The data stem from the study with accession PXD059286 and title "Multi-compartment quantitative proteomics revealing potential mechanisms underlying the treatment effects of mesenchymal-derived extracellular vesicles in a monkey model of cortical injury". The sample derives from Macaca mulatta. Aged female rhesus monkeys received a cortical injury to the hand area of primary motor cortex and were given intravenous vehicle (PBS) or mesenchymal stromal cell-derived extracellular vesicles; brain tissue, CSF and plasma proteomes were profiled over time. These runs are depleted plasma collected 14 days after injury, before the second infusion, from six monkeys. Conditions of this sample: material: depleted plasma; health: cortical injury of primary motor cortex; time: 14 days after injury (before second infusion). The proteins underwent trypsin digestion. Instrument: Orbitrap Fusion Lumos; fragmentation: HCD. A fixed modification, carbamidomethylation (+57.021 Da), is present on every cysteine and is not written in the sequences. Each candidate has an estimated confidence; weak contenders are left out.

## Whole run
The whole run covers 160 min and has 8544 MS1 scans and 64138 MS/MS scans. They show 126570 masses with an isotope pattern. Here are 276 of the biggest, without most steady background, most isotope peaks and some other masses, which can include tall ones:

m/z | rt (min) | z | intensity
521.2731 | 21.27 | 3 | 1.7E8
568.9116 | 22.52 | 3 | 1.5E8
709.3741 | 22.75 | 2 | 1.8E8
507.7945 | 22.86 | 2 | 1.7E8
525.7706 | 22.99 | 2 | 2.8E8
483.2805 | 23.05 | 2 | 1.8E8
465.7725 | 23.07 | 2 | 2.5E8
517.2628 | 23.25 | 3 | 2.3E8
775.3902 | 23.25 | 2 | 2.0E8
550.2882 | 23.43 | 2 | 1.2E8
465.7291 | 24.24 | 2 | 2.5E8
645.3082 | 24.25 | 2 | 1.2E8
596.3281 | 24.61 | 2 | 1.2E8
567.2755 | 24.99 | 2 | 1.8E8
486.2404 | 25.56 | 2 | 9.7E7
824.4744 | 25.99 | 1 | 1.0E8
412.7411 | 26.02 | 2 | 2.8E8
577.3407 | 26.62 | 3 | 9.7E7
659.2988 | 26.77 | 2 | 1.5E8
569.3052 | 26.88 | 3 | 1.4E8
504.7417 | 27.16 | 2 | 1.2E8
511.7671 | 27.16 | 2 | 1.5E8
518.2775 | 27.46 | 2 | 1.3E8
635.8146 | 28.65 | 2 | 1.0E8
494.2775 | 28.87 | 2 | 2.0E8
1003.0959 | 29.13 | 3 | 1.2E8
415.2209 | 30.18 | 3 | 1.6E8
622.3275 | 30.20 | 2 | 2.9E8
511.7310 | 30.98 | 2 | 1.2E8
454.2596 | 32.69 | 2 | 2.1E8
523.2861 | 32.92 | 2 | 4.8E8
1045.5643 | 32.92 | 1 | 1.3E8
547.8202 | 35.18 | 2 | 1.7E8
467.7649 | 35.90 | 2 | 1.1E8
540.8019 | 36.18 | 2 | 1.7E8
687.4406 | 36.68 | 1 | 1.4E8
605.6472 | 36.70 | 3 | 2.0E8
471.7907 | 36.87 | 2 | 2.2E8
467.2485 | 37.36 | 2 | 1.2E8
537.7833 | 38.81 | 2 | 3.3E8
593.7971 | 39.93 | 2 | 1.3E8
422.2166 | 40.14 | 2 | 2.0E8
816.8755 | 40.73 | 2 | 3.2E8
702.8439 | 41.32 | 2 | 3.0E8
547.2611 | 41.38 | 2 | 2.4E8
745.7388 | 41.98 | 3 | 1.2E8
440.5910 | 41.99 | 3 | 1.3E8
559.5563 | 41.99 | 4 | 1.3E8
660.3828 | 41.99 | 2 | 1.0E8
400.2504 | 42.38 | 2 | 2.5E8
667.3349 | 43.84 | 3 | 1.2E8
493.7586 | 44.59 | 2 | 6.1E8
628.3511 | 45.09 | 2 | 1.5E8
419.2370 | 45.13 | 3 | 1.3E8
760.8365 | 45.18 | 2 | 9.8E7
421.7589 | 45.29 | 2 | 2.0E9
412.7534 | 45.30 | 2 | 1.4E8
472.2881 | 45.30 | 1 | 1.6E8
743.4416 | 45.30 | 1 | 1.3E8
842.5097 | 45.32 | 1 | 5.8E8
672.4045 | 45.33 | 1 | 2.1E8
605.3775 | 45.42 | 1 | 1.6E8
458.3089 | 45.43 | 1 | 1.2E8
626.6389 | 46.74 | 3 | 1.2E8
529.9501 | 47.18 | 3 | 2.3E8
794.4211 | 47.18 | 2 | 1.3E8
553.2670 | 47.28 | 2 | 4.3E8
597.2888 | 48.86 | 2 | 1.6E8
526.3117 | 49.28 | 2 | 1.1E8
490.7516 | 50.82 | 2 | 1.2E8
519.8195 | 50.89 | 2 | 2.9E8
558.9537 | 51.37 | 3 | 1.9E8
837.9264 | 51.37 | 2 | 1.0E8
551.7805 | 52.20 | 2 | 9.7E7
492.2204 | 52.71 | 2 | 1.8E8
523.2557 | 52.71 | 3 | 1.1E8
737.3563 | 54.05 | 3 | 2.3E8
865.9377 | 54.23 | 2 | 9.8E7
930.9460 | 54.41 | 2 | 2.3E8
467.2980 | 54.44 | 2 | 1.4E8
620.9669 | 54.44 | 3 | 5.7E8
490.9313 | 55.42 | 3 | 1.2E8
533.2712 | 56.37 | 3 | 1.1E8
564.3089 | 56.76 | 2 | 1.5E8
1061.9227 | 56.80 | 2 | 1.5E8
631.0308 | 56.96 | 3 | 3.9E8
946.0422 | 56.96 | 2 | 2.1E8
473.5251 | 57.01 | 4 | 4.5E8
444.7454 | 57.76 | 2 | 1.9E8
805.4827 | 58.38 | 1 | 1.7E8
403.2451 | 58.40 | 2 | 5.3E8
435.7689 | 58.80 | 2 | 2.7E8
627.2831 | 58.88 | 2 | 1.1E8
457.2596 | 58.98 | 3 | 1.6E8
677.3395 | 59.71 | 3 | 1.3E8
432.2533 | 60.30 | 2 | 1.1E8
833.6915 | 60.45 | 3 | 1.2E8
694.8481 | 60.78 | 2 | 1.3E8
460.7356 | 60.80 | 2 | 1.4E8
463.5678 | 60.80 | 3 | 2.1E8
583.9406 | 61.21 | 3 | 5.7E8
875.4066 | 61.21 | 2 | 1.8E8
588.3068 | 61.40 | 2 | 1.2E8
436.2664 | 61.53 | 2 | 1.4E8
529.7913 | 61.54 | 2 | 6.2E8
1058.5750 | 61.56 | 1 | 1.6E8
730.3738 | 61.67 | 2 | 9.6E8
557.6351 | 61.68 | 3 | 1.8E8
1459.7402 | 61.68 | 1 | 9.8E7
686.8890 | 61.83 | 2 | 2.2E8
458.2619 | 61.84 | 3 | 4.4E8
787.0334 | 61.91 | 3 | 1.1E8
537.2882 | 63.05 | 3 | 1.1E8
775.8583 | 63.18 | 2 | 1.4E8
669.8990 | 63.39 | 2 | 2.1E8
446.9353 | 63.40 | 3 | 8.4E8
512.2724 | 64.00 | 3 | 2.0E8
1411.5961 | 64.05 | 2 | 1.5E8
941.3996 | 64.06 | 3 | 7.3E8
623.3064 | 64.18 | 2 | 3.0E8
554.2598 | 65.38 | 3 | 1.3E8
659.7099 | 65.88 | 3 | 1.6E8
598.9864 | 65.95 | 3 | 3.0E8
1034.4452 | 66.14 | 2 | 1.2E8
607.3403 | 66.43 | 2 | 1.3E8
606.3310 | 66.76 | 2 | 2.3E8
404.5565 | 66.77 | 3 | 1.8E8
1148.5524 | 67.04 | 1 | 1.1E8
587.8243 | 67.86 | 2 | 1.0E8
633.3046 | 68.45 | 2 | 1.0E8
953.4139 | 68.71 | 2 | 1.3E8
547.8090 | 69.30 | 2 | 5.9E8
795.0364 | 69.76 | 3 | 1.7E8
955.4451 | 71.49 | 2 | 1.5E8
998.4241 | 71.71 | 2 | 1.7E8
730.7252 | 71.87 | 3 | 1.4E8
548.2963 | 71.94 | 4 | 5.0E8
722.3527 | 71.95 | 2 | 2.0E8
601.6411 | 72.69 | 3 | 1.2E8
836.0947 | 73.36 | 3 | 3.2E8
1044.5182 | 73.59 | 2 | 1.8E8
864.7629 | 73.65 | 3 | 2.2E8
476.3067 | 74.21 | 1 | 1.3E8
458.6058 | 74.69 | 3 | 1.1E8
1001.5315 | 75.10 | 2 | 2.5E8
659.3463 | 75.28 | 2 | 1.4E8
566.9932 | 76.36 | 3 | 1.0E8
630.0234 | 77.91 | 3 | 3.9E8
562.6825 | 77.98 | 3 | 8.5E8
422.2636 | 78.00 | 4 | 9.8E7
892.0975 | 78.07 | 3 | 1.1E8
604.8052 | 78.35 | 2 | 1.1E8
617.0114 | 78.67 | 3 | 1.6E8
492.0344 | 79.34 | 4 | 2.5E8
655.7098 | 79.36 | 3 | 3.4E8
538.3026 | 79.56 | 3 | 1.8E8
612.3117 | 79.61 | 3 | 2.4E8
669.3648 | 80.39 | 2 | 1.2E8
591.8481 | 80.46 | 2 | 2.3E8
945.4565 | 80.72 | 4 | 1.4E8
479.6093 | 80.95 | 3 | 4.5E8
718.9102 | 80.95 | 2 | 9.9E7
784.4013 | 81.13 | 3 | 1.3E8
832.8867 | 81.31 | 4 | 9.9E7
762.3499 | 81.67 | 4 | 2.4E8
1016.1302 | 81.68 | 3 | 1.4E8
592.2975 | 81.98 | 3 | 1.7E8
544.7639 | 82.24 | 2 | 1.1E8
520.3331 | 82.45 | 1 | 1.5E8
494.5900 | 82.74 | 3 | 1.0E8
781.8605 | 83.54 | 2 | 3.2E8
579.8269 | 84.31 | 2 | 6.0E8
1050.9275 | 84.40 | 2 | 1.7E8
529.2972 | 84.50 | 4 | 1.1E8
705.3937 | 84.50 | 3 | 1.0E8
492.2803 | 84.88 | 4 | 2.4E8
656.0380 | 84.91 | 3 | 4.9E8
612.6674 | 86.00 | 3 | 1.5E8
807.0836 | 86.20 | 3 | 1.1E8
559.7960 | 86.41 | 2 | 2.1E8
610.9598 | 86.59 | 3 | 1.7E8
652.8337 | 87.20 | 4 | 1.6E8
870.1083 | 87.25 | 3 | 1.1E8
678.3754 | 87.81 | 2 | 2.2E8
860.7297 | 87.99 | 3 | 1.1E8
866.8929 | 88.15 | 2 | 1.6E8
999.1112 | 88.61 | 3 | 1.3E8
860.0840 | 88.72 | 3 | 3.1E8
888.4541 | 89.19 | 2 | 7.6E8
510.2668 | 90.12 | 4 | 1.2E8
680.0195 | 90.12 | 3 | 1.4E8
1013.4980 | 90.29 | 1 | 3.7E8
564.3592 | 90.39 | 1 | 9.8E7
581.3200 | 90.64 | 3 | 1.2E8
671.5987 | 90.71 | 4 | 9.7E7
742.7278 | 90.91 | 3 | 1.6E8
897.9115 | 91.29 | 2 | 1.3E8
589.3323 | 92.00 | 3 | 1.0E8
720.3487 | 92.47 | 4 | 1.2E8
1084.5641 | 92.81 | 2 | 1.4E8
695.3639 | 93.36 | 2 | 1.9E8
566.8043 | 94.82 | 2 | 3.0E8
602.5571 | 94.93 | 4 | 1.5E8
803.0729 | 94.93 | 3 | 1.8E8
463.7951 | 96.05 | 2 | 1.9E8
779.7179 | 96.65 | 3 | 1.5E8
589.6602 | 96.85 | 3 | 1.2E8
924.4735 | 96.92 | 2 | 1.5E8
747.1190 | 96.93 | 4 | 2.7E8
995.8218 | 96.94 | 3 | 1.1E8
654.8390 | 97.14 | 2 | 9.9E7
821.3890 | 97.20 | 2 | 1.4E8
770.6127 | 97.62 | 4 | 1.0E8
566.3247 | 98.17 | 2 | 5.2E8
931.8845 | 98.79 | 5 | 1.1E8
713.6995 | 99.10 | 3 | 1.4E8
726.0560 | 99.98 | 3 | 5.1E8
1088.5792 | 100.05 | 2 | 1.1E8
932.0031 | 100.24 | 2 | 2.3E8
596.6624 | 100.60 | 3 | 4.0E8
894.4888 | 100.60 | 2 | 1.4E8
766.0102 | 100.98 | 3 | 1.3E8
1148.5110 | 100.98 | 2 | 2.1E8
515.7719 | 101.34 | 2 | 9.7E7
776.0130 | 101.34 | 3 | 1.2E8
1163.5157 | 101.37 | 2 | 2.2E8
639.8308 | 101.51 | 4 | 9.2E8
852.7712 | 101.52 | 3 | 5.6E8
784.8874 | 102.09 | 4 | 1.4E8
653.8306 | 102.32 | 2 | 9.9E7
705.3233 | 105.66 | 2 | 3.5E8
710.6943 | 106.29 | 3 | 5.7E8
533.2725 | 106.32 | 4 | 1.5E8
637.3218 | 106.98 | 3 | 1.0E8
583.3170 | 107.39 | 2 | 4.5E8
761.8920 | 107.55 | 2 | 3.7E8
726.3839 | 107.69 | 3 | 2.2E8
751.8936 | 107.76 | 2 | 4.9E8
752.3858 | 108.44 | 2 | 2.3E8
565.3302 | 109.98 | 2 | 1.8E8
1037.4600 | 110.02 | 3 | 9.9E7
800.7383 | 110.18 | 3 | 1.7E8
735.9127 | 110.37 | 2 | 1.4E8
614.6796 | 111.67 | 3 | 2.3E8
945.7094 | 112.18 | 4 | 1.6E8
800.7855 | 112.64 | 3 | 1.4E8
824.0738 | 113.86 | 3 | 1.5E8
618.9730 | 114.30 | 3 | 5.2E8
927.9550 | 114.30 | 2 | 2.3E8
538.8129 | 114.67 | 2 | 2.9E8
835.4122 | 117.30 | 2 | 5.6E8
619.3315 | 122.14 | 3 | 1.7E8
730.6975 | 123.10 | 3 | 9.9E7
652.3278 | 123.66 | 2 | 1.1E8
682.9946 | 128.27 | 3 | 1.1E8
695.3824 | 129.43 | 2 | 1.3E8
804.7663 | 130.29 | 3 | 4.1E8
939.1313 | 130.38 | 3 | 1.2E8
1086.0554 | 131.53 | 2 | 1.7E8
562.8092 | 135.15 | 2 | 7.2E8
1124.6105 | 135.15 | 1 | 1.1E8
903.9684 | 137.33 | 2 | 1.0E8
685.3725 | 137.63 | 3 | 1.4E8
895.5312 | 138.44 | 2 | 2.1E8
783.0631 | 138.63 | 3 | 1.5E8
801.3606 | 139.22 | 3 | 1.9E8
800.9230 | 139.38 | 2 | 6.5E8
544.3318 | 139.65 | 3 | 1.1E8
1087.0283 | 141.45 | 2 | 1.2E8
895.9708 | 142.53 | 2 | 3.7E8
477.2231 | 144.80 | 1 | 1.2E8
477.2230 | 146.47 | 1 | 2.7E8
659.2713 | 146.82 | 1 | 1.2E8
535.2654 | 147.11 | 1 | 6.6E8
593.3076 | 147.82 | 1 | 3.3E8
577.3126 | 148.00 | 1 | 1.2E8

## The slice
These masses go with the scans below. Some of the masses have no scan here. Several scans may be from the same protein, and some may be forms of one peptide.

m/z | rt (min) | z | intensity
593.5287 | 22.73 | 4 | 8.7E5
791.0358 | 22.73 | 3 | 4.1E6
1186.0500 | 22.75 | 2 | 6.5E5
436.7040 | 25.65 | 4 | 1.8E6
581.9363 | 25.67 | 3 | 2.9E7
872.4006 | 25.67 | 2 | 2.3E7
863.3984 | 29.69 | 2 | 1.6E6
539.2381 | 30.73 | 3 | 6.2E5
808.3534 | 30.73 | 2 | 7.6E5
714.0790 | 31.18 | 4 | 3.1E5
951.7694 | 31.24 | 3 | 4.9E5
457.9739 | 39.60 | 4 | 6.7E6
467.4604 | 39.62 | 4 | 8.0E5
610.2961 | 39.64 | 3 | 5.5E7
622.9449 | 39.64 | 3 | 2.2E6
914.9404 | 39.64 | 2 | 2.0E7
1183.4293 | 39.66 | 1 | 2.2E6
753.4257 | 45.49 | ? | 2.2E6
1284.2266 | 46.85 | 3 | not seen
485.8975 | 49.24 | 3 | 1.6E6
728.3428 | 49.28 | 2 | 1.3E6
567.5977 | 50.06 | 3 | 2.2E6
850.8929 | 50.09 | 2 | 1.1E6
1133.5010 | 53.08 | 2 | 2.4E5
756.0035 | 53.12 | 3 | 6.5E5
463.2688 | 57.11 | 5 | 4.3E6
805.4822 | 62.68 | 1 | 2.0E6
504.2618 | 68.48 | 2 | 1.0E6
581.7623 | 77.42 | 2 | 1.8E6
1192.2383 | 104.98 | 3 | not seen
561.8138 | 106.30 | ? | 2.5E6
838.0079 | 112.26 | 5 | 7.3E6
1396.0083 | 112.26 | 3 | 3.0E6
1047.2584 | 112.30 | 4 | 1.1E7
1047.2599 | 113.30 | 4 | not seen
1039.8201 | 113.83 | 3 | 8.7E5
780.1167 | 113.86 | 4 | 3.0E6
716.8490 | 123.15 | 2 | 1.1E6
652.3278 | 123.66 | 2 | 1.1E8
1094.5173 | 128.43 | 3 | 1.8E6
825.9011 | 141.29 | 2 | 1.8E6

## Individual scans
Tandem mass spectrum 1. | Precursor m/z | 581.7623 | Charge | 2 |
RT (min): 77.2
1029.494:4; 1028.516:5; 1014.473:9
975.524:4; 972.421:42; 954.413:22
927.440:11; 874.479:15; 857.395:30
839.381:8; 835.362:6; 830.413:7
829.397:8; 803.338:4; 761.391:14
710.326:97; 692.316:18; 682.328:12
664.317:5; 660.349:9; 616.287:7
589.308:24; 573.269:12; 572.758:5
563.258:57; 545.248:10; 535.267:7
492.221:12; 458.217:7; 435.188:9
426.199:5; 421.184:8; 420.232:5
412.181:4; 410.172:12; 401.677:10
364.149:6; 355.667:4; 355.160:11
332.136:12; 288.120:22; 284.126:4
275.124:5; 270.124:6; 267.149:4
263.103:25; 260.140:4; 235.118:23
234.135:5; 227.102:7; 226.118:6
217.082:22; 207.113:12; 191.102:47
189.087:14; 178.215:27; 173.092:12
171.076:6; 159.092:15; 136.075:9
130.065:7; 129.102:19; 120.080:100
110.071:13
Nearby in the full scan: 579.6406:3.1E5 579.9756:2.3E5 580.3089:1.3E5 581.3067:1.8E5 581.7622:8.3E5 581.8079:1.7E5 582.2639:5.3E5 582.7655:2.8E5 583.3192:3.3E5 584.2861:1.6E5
Ranked matches:
1. HPDAAAFFDTA: near certain
Peak identities:
ion	m/z
immonium H	110.07
immonium F	120.08
y2-H2O	173.09
int(DT-CO)	189.09
y2	191.10
int(DT)	217.08
b2	235.12
int(FD)	263.10
int(PDA)	284.13
y3-H2O	288.12
b3-H2O	332.14
int(PDAA)	355.16
b7(2+)	355.67
int(FDT)	364.15
int(FFD)	410.17
b4	421.18
int(PDAAA)	426.20
y4-H2O	435.19
b5	492.22
a6	535.27
b6-H2O	545.25
b6	563.26
p-H2O(2+)	572.76
int(PDAAAF)	573.27
a7	682.33
b7-H2O	692.32
b7	710.33
a8	829.40
b8-H2O	839.38
b8	857.40
b9-H2O	954.41
b9	972.42

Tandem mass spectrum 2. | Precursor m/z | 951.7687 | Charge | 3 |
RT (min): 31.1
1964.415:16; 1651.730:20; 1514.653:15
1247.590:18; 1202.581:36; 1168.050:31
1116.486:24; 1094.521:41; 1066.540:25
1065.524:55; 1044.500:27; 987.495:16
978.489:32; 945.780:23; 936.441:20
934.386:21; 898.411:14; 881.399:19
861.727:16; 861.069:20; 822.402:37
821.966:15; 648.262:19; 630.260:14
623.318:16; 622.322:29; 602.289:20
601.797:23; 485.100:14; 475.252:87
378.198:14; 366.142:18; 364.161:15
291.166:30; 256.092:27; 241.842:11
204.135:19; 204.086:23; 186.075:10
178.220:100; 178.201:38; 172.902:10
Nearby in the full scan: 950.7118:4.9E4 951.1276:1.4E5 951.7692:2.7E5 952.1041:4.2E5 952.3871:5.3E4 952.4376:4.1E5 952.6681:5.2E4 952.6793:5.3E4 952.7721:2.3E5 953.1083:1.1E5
Ranked matches:
1. GSESGTFTNTKETSSHHSGVAEFPSSGK: very likely
Peak identities:
ion	m/z
y2	204.14
b3-H2O	256.09
y3	291.17
y4	378.20
y5	475.25
y12(2+)	601.80
y6	622.32
b7-H2O	648.26
y8	822.40
y18(2+)	936.44
p-H2O(3+)	945.78
y10	978.49
y11	1065.52
y21(2+)	1094.52
b22(2+)	1116.49
y22(2+)	1168.05
y12	1202.58
b15	1514.65
b16	1651.73

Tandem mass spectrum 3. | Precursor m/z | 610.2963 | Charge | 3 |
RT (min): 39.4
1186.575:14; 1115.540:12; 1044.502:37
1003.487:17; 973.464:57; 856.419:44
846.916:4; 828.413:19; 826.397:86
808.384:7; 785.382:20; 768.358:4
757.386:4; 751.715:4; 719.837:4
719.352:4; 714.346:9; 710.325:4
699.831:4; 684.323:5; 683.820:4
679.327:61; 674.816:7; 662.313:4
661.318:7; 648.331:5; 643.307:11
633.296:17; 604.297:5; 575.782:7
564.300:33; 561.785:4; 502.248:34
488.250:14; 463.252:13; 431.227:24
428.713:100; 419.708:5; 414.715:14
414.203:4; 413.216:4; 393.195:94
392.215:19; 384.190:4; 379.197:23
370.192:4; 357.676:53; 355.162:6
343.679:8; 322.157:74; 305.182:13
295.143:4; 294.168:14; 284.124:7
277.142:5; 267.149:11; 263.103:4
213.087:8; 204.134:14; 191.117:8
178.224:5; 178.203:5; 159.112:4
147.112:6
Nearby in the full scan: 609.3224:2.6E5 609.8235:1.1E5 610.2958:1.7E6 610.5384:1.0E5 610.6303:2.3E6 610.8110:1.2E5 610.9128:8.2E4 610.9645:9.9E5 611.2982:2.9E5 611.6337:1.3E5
Ranked matches:
1. HRHPDAAAFFDTASTGK: near certain
Peak identities:
ion	m/z
y1	147.11
y2	204.13
int(PD)	213.09
int(FD)	263.10
int(FF-CO)	267.15
b2-NH3	277.14
int(PDA)	284.12
b2	294.17
int(FF)	295.14
y3	305.18
b5(2+)	322.16
int(PDAA)	355.16
b6(2+)	357.68
b7-H2O(2+)	384.19
y4	392.22
b7(2+)	393.20
b3-H2O	413.22
b3-NH3	414.20
b8-H2O(2+)	419.71
b8(2+)	428.71
b3	431.23
y5	463.25
b9(2+)	502.25
y6	564.30
b10(2+)	575.78
p-H2O(3+)	604.30
b11(2+)	633.30
b5	643.31
y7-H2O	661.32
b12-H2O(2+)	674.82
y7	679.33
b12(2+)	683.82
b12(2+) M+1	684.32
y14(2+)	699.83
b6	714.35
a7	757.39
y15(2+)	768.36
b7	785.38
y8-H2O	808.38
y8	826.40
b8	856.42
y9	973.46
b9	1003.49
y10	1044.50
y11	1115.54
y12	1186.58

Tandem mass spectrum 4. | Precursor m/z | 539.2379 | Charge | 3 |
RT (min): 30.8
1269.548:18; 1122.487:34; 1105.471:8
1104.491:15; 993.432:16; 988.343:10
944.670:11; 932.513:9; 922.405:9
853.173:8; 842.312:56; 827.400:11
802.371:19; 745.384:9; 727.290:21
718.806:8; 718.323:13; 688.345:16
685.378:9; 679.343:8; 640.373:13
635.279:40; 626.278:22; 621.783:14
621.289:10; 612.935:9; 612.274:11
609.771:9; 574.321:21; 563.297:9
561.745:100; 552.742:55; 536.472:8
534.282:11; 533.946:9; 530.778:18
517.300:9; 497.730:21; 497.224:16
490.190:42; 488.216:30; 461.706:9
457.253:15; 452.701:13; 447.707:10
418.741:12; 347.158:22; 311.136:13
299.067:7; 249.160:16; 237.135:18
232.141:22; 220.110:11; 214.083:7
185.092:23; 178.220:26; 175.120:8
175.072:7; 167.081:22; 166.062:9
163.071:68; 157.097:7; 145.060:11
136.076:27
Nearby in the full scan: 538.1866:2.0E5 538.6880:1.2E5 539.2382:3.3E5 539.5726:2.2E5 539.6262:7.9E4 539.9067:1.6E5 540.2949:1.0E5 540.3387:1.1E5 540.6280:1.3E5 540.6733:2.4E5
Ranked matches:
1. ETSSHHSGVAEFPSSG: likely
Peak identities:
ion	m/z
y2-H2O	145.06
int(GV)	157.10
y2	163.07
int(PS-H2O)	167.08
int(SS)	175.07
int(PS)	185.09
y4	347.16
b9-H2O(2+)	452.70
b9(2+)	461.71
b10-H2O(2+)	488.22
b10(2+)	497.22
b11-H2O(2+)	552.74
b11(2+)	561.75
b12-H2O(2+)	626.28
b12(2+)	635.28
b14-H2O(2+)	718.32
b9	922.41
b10	993.43
b11	1122.49
b12	1269.55

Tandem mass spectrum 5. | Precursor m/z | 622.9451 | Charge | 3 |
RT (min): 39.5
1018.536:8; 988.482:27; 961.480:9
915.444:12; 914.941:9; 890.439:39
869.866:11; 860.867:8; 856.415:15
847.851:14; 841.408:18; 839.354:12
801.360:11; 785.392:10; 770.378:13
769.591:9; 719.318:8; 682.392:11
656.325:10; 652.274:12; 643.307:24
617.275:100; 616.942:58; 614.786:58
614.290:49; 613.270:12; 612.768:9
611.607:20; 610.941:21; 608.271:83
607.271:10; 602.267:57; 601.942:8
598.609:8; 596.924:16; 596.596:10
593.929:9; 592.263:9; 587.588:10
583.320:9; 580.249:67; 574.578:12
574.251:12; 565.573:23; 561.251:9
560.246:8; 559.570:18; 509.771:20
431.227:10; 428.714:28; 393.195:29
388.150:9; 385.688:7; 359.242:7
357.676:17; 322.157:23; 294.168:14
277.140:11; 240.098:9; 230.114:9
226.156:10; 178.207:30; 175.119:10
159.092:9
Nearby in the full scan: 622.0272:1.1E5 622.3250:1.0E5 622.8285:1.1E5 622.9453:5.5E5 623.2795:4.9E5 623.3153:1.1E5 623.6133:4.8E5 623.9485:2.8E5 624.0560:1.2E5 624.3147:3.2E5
Relative to scan 3, this peptide measures about 37.95 Da heavier. Recurring here: that scan's b2, b3, b5, b5(2+), b6(2+), b7(2+), b8 and b8(2+). Moved by the same mass, divided by the ion's charge: that scan's b11(2+) to 652.27.
Ranked matches:
1. HRHPDAAAFFDTASTGK and a calcium ion in place of two protons (+37.947 Da), position not fixed by the fragments: very likely
Peak identities:
ion	m/z
b2-NH3	277.14
b2	294.17
b5(2+)	322.16
b6(2+)	357.68
b7(2+)	393.20
b8(2+)	428.71
b3	431.23
y12(2+)	612.77
y12(2+) M+1	613.27
p-H2O(3+)	616.94
p-NH3(3+)	617.28
b5	643.31
b11(2+)	652.27
b8	856.42
b16(2+)	860.87

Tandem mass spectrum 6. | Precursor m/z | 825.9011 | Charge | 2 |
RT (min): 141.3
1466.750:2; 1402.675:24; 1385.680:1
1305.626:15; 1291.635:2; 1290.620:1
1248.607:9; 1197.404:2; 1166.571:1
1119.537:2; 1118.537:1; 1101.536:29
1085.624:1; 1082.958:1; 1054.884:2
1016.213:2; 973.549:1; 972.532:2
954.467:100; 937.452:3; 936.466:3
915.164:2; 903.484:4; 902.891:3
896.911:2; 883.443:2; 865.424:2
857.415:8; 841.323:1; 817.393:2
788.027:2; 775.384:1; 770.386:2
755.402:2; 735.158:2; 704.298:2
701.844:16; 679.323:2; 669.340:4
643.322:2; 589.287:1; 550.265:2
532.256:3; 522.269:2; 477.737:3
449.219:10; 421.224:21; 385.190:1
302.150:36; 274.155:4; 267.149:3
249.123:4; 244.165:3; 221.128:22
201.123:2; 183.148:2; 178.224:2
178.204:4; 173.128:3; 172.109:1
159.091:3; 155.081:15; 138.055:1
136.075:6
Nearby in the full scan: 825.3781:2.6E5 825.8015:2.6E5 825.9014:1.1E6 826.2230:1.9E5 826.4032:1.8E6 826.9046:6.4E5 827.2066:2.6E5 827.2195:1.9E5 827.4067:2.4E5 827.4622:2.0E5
Ranked matches:
1. TFPGFFPSTFREFA: near certain
Peak identities:
ion	m/z
int(PG)	155.08
a2	221.13
b2	249.12
int(FPG)	302.15
b4-H2O	385.19
int(FPGF)	449.22
y8(2+)	477.74
y4	522.27
b5-H2O	532.26
b5	550.27
b11(2+)	643.32
y5	669.34
b6-H2O	679.32
y12(2+)	701.84
y6	770.39
y13(2+)	775.38
p-NH3(2+)	817.39
y7	857.42
y8-H2O	936.47
y8	954.47
y9	1101.54
y10	1248.61
y11	1305.63
y12	1402.68

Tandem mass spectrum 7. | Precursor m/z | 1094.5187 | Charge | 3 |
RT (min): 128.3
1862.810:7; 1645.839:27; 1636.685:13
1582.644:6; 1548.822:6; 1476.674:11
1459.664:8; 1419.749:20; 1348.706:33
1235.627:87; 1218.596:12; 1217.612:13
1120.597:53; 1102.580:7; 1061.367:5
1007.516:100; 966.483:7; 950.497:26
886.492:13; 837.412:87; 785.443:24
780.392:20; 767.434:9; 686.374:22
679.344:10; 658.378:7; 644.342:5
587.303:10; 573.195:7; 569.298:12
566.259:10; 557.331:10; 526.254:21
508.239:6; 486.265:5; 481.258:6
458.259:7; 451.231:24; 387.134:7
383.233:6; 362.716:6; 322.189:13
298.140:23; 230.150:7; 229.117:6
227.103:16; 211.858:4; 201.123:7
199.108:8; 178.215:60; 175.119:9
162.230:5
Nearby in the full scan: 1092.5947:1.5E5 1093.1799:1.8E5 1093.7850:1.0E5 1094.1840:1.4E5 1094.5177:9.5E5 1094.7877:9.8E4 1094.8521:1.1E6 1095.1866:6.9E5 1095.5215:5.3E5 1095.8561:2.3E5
Ranked matches:
1. EVTKEVVTSEDGSDCPEAIDLGIGTLDEFR: near certain
Peak identities:
ion	m/z
y1	175.12
int(PE-CO)	199.11
a2	201.12
int(PE)	227.10
b2	229.12
int(TK)	230.15
int(PEA)	298.14
y2	322.19
int(CPE)	387.13
y3	451.23
b4	458.26
int(PEAID)	526.25
y4	566.26
b5-H2O	569.30
b5	587.30
a6	658.38
y5	679.34
b6	686.37
b7-H2O	767.43
y6	780.39
b7	785.44
y7	837.41
b8	886.49
y8	950.50
y9	1007.52
b10	1102.58
y10	1120.60
y11-NH3	1218.60
y11	1235.63
y12	1348.71
y13	1419.75
b14-NH3	1459.66
b14	1476.67
b15	1636.69
y15	1645.84
b17	1862.81

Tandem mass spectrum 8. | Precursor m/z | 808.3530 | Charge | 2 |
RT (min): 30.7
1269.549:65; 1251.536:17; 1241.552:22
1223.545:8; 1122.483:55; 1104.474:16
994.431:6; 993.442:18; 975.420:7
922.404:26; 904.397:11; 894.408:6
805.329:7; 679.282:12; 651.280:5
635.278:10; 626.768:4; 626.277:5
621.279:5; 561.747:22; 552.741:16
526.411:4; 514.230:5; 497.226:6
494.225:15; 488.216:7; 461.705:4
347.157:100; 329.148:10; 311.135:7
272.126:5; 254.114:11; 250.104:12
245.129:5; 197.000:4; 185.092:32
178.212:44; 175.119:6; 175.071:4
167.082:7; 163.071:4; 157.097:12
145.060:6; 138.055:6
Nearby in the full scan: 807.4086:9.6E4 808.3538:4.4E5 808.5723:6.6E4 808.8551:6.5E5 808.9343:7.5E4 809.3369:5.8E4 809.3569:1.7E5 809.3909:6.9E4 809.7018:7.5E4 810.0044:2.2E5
Ranked matches:
1. ETSSHHSGVAEFPSSG: very likely
Peak identities:
ion	m/z
y2-H2O	145.06
int(GV)	157.10
y2	163.07
int(PS-H2O)	167.08
int(SS)	175.07
int(PS)	185.09
int(FP)	245.13
y3	250.10
int(PSS-H2O)	254.11
int(PSS)	272.13
y4-H2O	329.15
y4	347.16
b9(2+)	461.71
b10-H2O(2+)	488.22
y5	494.23
b10(2+)	497.23
b11-H2O(2+)	552.74
b11(2+)	561.75
b12-H2O(2+)	626.28
b12(2+)	635.28
b6	679.28
b8-H2O	805.33
a9	894.41
b9-H2O	904.40
b9	922.40
b10	993.44
b11-H2O	1104.47
b11	1122.48
a12	1241.55
b12-H2O	1251.54
b12	1269.55

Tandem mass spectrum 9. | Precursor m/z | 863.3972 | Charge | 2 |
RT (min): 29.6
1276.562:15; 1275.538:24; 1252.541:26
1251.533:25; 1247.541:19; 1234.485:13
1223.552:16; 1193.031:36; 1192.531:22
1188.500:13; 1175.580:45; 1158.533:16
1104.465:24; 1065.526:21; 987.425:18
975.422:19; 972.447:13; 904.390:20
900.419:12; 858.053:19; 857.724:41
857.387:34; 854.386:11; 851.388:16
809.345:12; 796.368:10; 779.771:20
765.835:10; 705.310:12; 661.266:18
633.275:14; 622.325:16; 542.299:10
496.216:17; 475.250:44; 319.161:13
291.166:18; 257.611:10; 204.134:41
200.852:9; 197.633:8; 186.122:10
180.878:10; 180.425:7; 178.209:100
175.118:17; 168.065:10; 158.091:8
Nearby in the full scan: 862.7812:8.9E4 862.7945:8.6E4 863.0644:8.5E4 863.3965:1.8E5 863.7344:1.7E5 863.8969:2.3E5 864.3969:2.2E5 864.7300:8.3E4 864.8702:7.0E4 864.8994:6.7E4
Ranked matches:
1. [Glu->pyro-Glu]-ETSSHHSGVAEFPSSGK: long shot
Peak identities:
ion	m/z
y2-H2O	186.12
y2	204.13
y3	291.17
y5	475.25
y6	622.33
a6	633.28
b6	661.27
p-H2O(2+)	854.39
b9	904.39
b10	975.42
y11	1065.53
b11	1104.47
b12	1251.53
b12 M+1	1252.54

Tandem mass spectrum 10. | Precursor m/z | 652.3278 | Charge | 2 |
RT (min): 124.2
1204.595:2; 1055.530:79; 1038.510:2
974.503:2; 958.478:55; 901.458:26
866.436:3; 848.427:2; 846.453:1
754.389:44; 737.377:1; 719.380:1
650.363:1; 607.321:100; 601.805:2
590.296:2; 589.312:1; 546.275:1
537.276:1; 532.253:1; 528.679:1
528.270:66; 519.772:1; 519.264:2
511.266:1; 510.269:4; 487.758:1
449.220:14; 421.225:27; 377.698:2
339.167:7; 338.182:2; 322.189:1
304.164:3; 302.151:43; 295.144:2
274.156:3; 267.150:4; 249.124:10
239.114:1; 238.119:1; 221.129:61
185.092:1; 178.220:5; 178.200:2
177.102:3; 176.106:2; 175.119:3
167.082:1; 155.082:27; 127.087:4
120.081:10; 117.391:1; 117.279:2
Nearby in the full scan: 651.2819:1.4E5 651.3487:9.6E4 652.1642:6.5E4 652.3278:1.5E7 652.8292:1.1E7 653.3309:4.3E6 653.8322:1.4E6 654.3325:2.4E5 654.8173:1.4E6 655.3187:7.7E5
Relative to scan 6, this peptide measures about 347.15 Da lighter. Shared peaks include scan 6's b2. Moved by the same mass, divided by the ion's charge: scan 6's y4 to 175.12 (y1 here), y5 to 322.19 (y2 here), y7 to 510.27 (y4 here), y8 to 607.32 (y5 here), y8(2+) to 304.16 (y5(2+) here).
Ranked matches:
1. TFPGFFPSTFR: near certain
Peak identities:
ion	m/z
immonium F	120.08
int(PG-CO)	127.09
int(PG)	155.08
int(PS-H2O)	167.08
y1	175.12
int(PS)	185.09
a2	221.13
b2	249.12
int(FF-CO)	267.15
int(FF)	295.14
int(FPG)	302.15
y5(2+)	304.16
y2	322.19
y6(2+)	377.70
int(FPGF)	449.22
y4	510.27
y9-H2O(2+)	519.26
y9(2+)	528.27
b5-H2O	532.25
int(PGFFP)	546.28
y5-H2O	589.31
y5-NH3	590.30
y10(2+)	601.81
y5	607.32
y6	754.39
y7	901.46
y8	958.48
y9-NH3	1038.51
y9	1055.53

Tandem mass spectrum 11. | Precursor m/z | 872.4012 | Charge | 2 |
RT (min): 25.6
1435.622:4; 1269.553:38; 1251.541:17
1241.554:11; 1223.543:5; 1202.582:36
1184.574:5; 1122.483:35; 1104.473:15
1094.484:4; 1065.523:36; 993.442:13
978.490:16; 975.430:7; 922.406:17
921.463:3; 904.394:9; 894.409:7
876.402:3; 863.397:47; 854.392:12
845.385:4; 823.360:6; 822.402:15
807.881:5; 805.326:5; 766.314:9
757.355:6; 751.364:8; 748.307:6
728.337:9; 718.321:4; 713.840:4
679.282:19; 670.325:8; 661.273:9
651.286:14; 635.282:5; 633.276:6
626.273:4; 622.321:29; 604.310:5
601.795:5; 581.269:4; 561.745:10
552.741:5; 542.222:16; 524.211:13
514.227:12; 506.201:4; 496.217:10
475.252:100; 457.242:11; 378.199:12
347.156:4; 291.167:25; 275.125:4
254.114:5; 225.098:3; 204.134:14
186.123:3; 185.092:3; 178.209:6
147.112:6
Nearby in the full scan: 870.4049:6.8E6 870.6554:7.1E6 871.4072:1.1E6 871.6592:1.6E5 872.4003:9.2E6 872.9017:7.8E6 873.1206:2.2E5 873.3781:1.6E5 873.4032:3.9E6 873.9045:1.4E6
Relative to scan 8, the neutral mass is about 128.10 Da heavier. Shared peaks include scan 8's b6, b9, b10, b11, b11(2+), b12 and b12(2+). Moved by the same mass: that scan's y2 to 291.17 (y3 here), y3 to 378.20 (y4 here), y4 to 475.25 (y5 here), y5 to 622.32 (y6 here).
Ranked matches:
1. ETSSHHSGVAEFPSSGK: near certain
Peak identities:
ion	m/z
y1	147.11
int(PS)	185.09
y2-H2O	186.12
y2	204.13
int(SH)	225.10
int(HH)	275.13
y3	291.17
y4	378.20
y5-H2O	457.24
y5	475.25
a5	514.23
b5-H2O	524.21
b5	542.22
b11-H2O(2+)	552.74
b11(2+)	561.75
y12(2+)	601.80
y6-H2O	604.31
y6	622.32
b12-H2O(2+)	626.27
b12(2+)	635.28
a6	651.29
b6-H2O	661.27
y13(2+)	670.33
b6	679.28
y14(2+)	713.84
b14-H2O(2+)	718.32
b7-H2O	748.31
y7	751.36
y15(2+)	757.36
b7	766.31
b8-H2O	805.33
y16(2+)	807.88
y8	822.40
p-H2O(2+)	863.40
a9	894.41
b9-H2O	904.39
y9	921.46
b9	922.41
b10-H2O	975.43
y10	978.49
b10	993.44
y11	1065.52
a11	1094.48
b11-H2O	1104.47
b11	1122.48
y12-H2O	1184.57
y12	1202.58
a12	1241.55
b12-H2O	1251.54
b12	1269.55
b14-H2O	1435.62

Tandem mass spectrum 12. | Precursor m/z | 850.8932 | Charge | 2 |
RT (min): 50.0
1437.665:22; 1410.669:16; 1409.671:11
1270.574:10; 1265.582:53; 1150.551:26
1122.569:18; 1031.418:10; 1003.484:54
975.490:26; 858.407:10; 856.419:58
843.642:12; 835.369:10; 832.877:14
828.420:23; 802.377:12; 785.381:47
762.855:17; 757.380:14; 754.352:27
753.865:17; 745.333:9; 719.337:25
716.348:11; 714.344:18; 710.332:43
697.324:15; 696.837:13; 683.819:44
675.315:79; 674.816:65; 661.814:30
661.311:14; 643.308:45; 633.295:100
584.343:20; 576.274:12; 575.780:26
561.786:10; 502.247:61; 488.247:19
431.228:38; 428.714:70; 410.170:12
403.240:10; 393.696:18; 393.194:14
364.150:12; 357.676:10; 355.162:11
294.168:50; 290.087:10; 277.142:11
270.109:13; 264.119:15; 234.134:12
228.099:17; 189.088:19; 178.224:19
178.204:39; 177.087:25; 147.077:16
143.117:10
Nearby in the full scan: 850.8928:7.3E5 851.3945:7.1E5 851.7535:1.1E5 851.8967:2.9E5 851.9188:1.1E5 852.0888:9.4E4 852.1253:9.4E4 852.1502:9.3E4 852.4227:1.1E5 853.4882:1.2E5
Compared with scan 3, the neutral mass is about 128.10 Da lighter. Shared peaks include scan 3's b7, b8, b8(2+), b9, b9(2+), b10(2+), b11(2+) and b12(2+). Moved by the same mass: scan 3's y3 to 177.09 (y2 here), y4 to 264.12 (y3 here).
Ranked matches:
1. HRHPDAAAFFDTASTG: near certain
Peak identities:
ion	m/z
y2	177.09
int(ST)	189.09
y3	264.12
b2-NH3	277.14
b2	294.17
int(PDAA)	355.16
int(FDT)	364.15
int(FFD)	410.17
b8(2+)	428.71
b3	431.23
b9(2+)	502.25
b10(2+)	575.78
b11(2+)	633.30
b5	643.31
b12-H2O(2+)	674.82
b12-H2O(2+) M+1	675.32
b12(2+)	683.82
b6-NH3	697.32
b13-H2O(2+)	710.33
b6	714.34
b13(2+)	719.34
b14(2+)	762.86
b7	785.38
a8	828.42
b8	856.42
a9	975.49
b9	1003.48
b10	1150.55
b11	1265.58
a13	1409.67
a13 M+1	1410.67
b13	1437.67

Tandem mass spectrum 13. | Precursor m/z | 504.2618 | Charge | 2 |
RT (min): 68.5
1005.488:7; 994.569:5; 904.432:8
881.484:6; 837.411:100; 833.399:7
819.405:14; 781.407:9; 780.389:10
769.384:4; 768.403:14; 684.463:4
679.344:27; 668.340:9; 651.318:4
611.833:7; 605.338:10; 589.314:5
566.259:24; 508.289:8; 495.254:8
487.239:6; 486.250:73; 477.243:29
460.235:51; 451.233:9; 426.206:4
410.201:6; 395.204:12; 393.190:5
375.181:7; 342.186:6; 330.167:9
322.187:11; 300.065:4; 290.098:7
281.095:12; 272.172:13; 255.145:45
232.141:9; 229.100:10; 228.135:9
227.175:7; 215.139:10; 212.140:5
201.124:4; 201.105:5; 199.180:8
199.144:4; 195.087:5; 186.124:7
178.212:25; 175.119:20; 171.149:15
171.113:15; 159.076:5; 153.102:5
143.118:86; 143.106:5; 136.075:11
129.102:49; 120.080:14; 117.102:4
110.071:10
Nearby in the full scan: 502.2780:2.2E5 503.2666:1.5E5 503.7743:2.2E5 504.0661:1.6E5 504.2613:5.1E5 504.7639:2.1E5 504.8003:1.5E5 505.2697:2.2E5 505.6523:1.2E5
Compared with scan 7, this peptide measures about 2274.03 Da lighter. Shared peaks include scan 7's y1, y2, y3, y4, y5, y6 and y7.
Ranked matches:
1. GIGTLDEFR: near certain
Peak identities:
ion	m/z
immonium F	120.08
a2	143.12
b2-H2O	153.10
b2	171.11
y1	175.12
b3	228.14
y2	322.19
int(TLD)	330.17
y7-H2O(2+)	410.20
y3	451.23
p-H2O(2+)	495.25
y4	566.26
y5	679.34
y6	780.39
y7-H2O	819.41
b8	833.40
y7	837.41

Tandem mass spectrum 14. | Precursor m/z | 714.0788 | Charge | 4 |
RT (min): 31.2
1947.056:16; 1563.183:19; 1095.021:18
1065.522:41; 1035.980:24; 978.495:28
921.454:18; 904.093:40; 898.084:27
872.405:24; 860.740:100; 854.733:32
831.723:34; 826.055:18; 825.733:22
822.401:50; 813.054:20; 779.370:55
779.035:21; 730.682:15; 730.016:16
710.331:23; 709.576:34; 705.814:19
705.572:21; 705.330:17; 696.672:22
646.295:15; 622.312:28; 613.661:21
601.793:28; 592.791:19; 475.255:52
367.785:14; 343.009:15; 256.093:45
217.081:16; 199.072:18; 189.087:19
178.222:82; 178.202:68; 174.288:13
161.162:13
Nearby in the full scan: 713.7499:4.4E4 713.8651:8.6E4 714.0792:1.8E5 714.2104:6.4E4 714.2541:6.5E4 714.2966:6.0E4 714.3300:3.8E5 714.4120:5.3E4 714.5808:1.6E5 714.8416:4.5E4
The same neutral mass as scan 2, at another charge and at about the same time. Recurring here: that scan's y5, y6, y8, y10, y11 and y12(2+).
Ranked matches:
1. GSESGTFTNTKETSSHHSGVAEFPSSGK: very likely
Peak identities:
ion	m/z
int(TS)	189.09
int(SE-H2O)	199.07
int(SE)	217.08
b3-H2O	256.09
y5	475.26
y12-H2O(2+)	592.79
y12(2+)	601.79
y6	622.31
y14-NH3(2+)	705.33
b14-NH3(2+)	705.81
p-H2O(4+)	709.58
y21(3+)	730.02
y22(3+)	779.04
y22(3+) M+1	779.37
y8	822.40
b24(3+)	826.06
y24(3+)	831.72
y25(3+)	860.74
y17(2+)	872.41
y9	921.45
y10	978.50
y11	1065.52

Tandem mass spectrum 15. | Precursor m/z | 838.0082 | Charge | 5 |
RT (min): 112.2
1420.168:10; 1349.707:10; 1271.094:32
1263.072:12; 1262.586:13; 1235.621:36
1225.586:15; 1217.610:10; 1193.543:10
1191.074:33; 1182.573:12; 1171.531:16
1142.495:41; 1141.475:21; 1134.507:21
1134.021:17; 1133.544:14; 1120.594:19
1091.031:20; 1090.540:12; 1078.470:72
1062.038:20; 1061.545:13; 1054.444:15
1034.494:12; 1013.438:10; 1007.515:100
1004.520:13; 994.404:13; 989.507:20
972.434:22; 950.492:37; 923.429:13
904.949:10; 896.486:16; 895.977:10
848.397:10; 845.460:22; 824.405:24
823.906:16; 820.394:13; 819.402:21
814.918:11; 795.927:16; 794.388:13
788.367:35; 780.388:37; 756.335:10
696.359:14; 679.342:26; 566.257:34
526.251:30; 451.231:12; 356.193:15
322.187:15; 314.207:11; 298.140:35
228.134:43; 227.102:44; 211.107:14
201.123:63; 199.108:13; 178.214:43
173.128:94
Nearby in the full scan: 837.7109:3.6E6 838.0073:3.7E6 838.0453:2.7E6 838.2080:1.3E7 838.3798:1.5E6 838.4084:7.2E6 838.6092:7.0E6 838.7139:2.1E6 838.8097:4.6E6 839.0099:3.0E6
Against scan 7, this peptide measures about 904.47 Da heavier. Shared peaks include scan 7's y3, y4, y5, y6, y8, y9, y10 and y11.
Ranked matches:
1. TVIGPDGHKEVTKEVVTSEDGSDCPEAIDLGIGTLDEFR: very likely
Peak identities:
ion	m/z
a2	173.13
int(PE-CO)	199.11
b2	201.12
int(PE)	227.10
int(GIG)	228.13
int(PEA)	298.14
b3	314.21
y2	322.19
y3	451.23
int(PEAID)	526.25
y4	566.26
y5	679.34
y6	780.39
b23(3+)	794.39
b15(2+)	795.93
y15-NH3(2+)	814.92
y7-H2O	819.40
b16(2+)	845.46
b17(2+)	895.98
b17(2+) M+1	896.49
y8	950.49
y9-H2O	989.51
y9	1007.52
b20(2+)	1061.55
b20(2+) M+1	1062.04
y10	1120.59
b23-NH3(2+)	1182.57
b23(2+)	1191.07
b12-NH3	1217.61
y11	1235.62
b24-NH3(2+)	1262.59
b24(2+)	1271.09

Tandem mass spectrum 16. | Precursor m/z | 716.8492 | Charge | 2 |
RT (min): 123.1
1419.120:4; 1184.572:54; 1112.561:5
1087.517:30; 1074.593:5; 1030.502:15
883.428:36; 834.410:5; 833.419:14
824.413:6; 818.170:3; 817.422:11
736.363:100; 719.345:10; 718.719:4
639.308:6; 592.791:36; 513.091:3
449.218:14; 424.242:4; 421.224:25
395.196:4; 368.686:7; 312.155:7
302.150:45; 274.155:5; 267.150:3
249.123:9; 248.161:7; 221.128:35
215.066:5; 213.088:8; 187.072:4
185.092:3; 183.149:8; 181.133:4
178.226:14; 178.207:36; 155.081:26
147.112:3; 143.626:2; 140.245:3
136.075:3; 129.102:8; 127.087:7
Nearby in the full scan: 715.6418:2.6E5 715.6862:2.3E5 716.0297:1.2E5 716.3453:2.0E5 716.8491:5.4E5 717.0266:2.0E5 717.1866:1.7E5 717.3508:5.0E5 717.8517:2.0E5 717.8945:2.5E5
Relative to scan 10, this peptide measures about 129.04 Da heavier. The peaks in common include scan 10's b2. Shifted by that mass, divided by the ion's charge: scan 10's y4 to 639.31 (y5 here), y5 to 736.36 (y6 here), y5(2+) to 368.69 (y6(2+) here), y6 to 883.43 (y7 here), y7 to 1030.50 (y8 here).
Ranked matches:
1. TFPGFFPSTFRE: near certain
Peak identities:
ion	m/z
int(PG-CO)	127.09
int(PG)	155.08
int(PS)	185.09
a2	221.13
b2	249.12
int(FPG)	302.15
y6(2+)	368.69
int(FPGF)	449.22
y10(2+)	592.79
y5	639.31
y6-NH3	719.35
y6	736.36
y7	883.43
y8	1030.50
y9	1087.52
y10	1184.57

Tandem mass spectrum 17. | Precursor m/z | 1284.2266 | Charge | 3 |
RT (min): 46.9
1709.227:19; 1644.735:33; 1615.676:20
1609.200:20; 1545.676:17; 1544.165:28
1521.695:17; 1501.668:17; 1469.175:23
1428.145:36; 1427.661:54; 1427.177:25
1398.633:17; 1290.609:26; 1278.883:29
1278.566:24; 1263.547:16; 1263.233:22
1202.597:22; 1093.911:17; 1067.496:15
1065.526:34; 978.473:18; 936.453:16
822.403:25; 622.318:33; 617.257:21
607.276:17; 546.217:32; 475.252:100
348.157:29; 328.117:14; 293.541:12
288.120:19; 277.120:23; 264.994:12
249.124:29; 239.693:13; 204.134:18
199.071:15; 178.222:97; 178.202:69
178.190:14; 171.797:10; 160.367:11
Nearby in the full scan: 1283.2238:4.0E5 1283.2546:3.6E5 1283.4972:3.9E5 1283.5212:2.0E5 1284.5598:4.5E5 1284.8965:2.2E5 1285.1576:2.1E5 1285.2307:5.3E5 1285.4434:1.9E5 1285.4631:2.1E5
Relative to scan 14, the neutral mass is about 997.37 Da heavier. Recurring here: that scan's y5, y6, y8 and y11.
Ranked matches:
1. EFASEAESM[Oxidation]GSESGTFTNTKETSSHHSGVAEFPSSGK: very likely
Peak identities:
ion	m/z
y2	204.13
a2	249.12
b2	277.12
int(ASE)	288.12
b3	348.16
y5	475.25
b5-H2O	546.22
b6-H2O	617.26
y6	622.32
y8	822.40
y18(2+)	936.45
y11	1065.53
y12	1202.60
p-NH3(3+)	1278.57
y25(2+)	1290.61
y27(2+)	1398.63
y28(2+)	1427.18
y30(2+)	1544.17

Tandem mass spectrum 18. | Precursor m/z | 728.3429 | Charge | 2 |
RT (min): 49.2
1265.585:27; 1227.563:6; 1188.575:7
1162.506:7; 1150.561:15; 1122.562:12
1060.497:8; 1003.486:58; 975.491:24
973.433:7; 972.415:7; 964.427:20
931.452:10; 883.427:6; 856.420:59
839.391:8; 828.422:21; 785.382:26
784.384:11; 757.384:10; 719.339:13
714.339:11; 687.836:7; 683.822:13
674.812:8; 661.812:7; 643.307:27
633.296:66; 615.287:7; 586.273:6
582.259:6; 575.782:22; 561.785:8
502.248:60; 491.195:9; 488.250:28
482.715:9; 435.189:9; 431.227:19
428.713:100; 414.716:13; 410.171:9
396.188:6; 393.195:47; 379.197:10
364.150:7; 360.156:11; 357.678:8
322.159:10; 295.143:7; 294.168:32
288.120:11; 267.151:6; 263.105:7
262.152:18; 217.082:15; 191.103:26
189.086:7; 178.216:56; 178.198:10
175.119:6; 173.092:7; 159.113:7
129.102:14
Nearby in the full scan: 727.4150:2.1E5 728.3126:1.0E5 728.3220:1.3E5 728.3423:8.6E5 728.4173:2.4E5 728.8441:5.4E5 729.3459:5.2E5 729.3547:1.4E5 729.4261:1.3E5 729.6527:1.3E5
Relative to scan 12, this peptide measures about 245.10 Da lighter. Shared peaks include scan 12's b8(2+), b9, b9(2+), b10, b10(2+), b11, b11(2+) and b12(2+).
Ranked matches:
1. HRHPDAAAFFDTA: near certain
Peak identities:
ion	m/z
y2-H2O	173.09
int(DT-CO)	189.09
y2	191.10
int(DT)	217.08
int(FD)	263.11
int(FF-CO)	267.15
y3-H2O	288.12
b2	294.17
int(FF)	295.14
b6(2+)	357.68
int(FDT)	364.15
b7(2+)	393.20
int(FFD)	410.17
b8(2+)	428.71
b3	431.23
y4-H2O	435.19
b9(2+)	502.25
b10(2+)	575.78
y5-H2O	582.26
b11(2+)	633.30
b5	643.31
b12-H2O(2+)	674.81
b12(2+)	683.82
b6	714.34
p-H2O(2+)	719.34
a7	757.38
b7	785.38
a8	828.42
b8-NH3	839.39
b8	856.42
a9	975.49
b9	1003.49
a10	1122.56
b10	1150.56
b11	1265.59

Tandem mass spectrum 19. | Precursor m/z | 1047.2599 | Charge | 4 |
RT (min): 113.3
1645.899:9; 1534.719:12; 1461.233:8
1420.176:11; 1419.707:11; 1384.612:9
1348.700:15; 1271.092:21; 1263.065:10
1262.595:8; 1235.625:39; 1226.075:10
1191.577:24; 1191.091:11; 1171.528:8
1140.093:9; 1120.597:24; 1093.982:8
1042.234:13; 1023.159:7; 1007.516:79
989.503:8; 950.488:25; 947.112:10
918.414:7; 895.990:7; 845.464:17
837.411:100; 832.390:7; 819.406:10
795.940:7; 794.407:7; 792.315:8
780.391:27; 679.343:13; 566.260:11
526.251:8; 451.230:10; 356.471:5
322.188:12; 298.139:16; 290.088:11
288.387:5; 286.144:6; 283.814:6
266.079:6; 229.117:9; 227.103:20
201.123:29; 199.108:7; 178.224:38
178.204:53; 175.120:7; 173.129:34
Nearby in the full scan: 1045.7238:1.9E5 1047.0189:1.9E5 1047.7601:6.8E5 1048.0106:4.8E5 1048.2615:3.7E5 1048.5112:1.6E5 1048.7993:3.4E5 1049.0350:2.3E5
Same neutral mass as scan 15, in a different charge state. The peaks in common include that scan's y3, y4, y5, y6, y8, y9, y10 and y11.
Ranked matches:
1. TVIGPDGHKEVTKEVVTSEDGSDCPEAIDLGIGTLDEFR: very likely
Peak identities:
ion	m/z
a2	173.13
y1	175.12
int(PE-CO)	199.11
b2	201.12
int(PE)	227.10
int(EV)	229.12
int(PEA)	298.14
y2	322.19
y3	451.23
int(PEAID)	526.25
y4	566.26
y5	679.34
y6	780.39
b15(2+)	795.94
y7-H2O	819.41
y7	837.41
b16(2+)	845.46
b17(2+)	895.99
y8	950.49
y9-H2O	989.50
y9	1007.52
y10	1120.60
b23(2+)	1191.09
y11	1235.63
b24-NH3(2+)	1262.60
b24(2+)	1271.09
y12	1348.70

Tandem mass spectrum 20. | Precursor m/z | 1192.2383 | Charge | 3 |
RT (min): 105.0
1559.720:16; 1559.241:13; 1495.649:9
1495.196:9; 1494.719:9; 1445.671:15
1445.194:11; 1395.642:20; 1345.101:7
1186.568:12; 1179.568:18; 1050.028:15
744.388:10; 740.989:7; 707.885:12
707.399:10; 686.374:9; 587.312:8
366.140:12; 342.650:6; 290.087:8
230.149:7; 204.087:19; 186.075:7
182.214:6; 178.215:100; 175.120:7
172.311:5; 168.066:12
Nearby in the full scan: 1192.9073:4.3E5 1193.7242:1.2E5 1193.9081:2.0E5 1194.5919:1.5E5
Relative to scan 7, the neutral mass is about 293.16 Da heavier. The peaks in common include that scan's b5, b6 and y1. Moved by the same mass: scan 7's y3 to 744.39 (y5 here).
Ranked matches:
1. EVTKEVVTSEDGSDCPEAIDLGIGTLDEFRHR: very likely
Peak identities:
ion	m/z
y1	175.12
b5	587.31
b6	686.37
y12(2+)	707.40
y5	744.39
y18(2+)	1050.03
y21(2+)	1179.57
p-NH3(3+)	1186.57
y24(2+)	1345.10
y25(2+)	1395.64
y26(2+)	1445.19
y27(2+)	1494.72
y28(2+)	1559.24

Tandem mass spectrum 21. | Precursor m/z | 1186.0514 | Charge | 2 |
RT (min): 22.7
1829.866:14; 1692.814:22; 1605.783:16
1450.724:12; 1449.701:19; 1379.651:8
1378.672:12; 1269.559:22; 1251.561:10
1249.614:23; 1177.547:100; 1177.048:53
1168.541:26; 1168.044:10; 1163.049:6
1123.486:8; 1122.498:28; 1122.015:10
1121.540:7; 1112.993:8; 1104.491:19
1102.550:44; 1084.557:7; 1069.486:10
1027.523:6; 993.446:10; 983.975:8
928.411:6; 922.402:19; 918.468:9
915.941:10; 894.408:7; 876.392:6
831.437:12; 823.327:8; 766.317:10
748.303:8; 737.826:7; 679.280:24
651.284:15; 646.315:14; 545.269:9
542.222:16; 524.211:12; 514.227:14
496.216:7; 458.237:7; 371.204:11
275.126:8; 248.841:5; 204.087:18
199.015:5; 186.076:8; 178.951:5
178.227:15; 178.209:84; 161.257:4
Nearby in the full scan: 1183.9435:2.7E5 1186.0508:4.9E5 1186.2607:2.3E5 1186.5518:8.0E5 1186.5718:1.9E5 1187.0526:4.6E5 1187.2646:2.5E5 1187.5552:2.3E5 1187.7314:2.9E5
Relative to scan 11, this peptide measures about 627.30 Da heavier. The peaks in common include scan 11's b5, b6, b7, b9, b10, b11 and b12. Moved by the same mass: scan 11's y2 to 831.44 (y8 here), y3 to 918.47 (y9 here), y5 to 1102.55 (y11 here), y6 to 1249.61 (y12 here), y7 to 1378.67 (y13 here).
Ranked matches:
1. ETSSHHSGVAEFPSSGKTSSHSK: near certain
Peak identities:
ion	m/z
int(HH)	275.13
y3	371.20
y4	458.24
a5	514.23
b5-H2O	524.21
b5	542.22
y5	545.27
y6	646.32
a6	651.28
b6	679.28
b7-H2O	748.30
b7	766.32
b8	823.33
y8	831.44
a9	894.41
y9	918.47
b9	922.40
y19(2+)	983.98
b10	993.45
b21(2+)	1069.49
y11-H2O	1084.56
y11	1102.55
b11-H2O	1104.49
b22(2+)	1112.99
y22(2+)	1121.54
b11	1122.50
p-H2O(2+)	1177.05
p-NH3(2+)	1177.55
y12	1249.61
b12-H2O	1251.56
b12	1269.56
y13	1378.67
y14	1449.70
y16	1605.78
y17	1692.81
y18	1829.87

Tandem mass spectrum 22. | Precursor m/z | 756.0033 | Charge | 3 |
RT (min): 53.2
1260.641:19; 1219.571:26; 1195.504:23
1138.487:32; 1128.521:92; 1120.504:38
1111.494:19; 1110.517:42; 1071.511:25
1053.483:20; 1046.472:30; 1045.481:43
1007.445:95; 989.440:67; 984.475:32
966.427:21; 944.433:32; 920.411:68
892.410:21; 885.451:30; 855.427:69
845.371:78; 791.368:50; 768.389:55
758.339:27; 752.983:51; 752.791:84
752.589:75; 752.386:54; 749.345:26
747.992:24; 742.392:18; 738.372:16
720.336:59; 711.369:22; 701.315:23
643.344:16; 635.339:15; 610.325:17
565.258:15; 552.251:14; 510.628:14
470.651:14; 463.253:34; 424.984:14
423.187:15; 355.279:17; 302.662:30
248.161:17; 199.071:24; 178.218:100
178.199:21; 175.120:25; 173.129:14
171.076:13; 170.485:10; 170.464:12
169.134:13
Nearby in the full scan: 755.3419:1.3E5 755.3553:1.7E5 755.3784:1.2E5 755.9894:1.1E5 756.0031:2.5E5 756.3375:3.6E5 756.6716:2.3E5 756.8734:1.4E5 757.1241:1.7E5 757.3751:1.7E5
Ranked matches:
1. REFASEAESMGSESGTFTNTK: near certain
Peak identities:
ion	m/z
y2	248.16
y4	463.25
y5	610.33
y6	711.37
b6	720.34
y7	768.39
b7	791.37
y8	855.43
b8	920.41
y9	984.48
b9-H2O	989.44
b9	1007.45
y10-H2O	1053.48
y10	1071.51
y11-H2O	1110.52
y11-NH3	1111.49
y11	1128.52
b10	1138.49
b11	1195.50

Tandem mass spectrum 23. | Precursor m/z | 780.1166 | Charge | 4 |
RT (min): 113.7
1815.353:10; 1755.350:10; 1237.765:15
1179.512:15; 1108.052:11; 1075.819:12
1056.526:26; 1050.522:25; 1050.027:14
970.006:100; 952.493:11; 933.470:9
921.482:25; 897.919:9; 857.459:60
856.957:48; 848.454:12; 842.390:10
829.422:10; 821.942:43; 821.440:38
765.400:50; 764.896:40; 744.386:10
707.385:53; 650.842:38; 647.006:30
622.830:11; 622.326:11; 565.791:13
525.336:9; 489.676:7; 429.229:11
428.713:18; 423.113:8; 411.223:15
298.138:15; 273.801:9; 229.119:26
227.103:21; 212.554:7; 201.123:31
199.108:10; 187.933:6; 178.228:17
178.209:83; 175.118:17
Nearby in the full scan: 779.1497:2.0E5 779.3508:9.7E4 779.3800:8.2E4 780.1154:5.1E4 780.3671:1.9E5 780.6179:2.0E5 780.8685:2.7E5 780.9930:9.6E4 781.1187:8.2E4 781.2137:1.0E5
Relative to scan 20, the neutral mass is about 457.26 Da lighter. Recurring here: scan 20's y1, y5, y12(2+) and y18(2+). Shifted by that mass: scan 20's b6 to 229.12 (b2 here).
Ranked matches:
1. EVVTSEDGSDCPEAIDLGIGTLDEFRHR: near certain
Peak identities:
ion	m/z
y1	175.12
int(PE-CO)	199.11
a2	201.12
int(PE)	227.10
b2	229.12
int(PEA)	298.14
b4-H2O	411.22
b4	429.23
y9(2+)	565.79
y10(2+)	622.33
y10(2+) M+1	622.83
y17(3+)	647.01
y11(2+)	650.84
y12(2+)	707.39
y5	744.39
y13(2+)	764.90
y13(2+) M+1	765.40
y14(2+)	821.44
y14(2+) M+1	821.94
y6-NH3	842.39
y15-NH3(2+)	848.45
y15(2+)	856.96
y15(2+) M+1	857.46
y16(2+)	921.48
y17(2+)	970.01
y18(2+)	1050.03
y18(2+) M+1	1050.52
y8-NH3	1056.53

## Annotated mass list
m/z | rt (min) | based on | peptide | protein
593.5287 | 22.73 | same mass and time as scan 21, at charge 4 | ETSSHHSGVAEFPSSGKTSSHSK | FGA
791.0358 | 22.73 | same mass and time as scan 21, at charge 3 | ETSSHHSGVAEFPSSGKTSSHSK | FGA
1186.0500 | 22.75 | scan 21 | ETSSHHSGVAEFPSSGKTSSHSK | FGA
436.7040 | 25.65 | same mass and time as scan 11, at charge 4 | ETSSHHSGVAEFPSSGK | FGA
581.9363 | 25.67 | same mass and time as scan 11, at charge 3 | ETSSHHSGVAEFPSSGK | FGA
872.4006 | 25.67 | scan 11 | ETSSHHSGVAEFPSSGK | FGA
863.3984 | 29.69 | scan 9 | [Glu->pyro-Glu]-ETSSHHSGVAEFPSSGK (only a guess) | FGA, if the peptide is right
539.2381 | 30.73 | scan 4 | ETSSHHSGVAEFPSSG (uncertain) | FGA, if the peptide is right
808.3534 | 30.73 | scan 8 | ETSSHHSGVAEFPSSG | FGA
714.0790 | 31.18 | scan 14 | GSESGTFTNTKETSSHHSGVAEFPSSGK | FGA
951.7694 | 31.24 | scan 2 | GSESGTFTNTKETSSHHSGVAEFPSSGK | FGA
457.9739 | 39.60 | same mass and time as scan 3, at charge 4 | HRHPDAAAFFDTASTGK | FGA
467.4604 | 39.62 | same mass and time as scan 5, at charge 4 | HRHPDAAAFFDTASTGK + a calcium ion in place of two protons (+37.947 Da) (site open) | FGA
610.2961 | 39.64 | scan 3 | HRHPDAAAFFDTASTGK | FGA
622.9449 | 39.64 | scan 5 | HRHPDAAAFFDTASTGK with a calcium ion in place of two protons (+37.947 Da) (unlocalised) | FGA
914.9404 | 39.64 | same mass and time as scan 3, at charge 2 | HRHPDAAAFFDTASTGK | FGA
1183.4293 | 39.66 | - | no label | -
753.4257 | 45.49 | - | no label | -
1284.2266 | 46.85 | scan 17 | EFASEAESM[Oxidation]GSESGTFTNTKETSSHHSGVAEFPSSGK | FGA
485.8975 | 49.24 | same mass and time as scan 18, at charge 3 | HRHPDAAAFFDTA | FGA
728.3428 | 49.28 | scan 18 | HRHPDAAAFFDTA | FGA
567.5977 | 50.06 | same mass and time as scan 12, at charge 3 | HRHPDAAAFFDTASTG | FGA
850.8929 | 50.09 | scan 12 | HRHPDAAAFFDTASTG | FGA
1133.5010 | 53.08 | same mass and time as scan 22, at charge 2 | REFASEAESMGSESGTFTNTK | FGA
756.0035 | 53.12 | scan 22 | REFASEAESMGSESGTFTNTK | FGA
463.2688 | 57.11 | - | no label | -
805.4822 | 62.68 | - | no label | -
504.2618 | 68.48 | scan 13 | GIGTLDEFR | FGA
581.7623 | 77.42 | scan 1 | HPDAAAFFDTA | FGA
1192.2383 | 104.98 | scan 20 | EVTKEVVTSEDGSDCPEAIDLGIGTLDEFRHR | FGA
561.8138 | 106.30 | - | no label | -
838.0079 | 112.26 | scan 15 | TVIGPDGHKEVTKEVVTSEDGSDCPEAIDLGIGTLDEFR | FGA
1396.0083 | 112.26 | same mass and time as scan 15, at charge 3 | TVIGPDGHKEVTKEVVTSEDGSDCPEAIDLGIGTLDEFR | FGA
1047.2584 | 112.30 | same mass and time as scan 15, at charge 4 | TVIGPDGHKEVTKEVVTSEDGSDCPEAIDLGIGTLDEFR | FGA
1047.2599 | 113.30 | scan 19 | TVIGPDGHKEVTKEVVTSEDGSDCPEAIDLGIGTLDEFR | FGA
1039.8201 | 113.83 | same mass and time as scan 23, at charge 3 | EVVTSEDGSDCPEAIDLGIGTLDEFRHR | FGA
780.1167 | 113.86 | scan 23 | EVVTSEDGSDCPEAIDLGIGTLDEFRHR | FGA
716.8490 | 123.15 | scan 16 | TFPGFFPSTFRE | FGA
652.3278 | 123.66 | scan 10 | TFPGFFPSTFR | FGA
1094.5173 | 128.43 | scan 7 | EVTKEVVTSEDGSDCPEAIDLGIGTLDEFR | FGA
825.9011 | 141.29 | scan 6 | TFPGFFPSTFREFA | FGA

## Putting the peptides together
- Scans 1, 2, 3, 5, 6, 7, 8, 10, 11, 12, 13, 14, 15, 16, 17, 18, 19, 20, 21, 22 and 23: 18 peptides of Fibrinogen alpha chain (FGA, F6UZ60). These scans cover residues 534-643 of its 928 residues. Scans 4 and 9 may belong here too.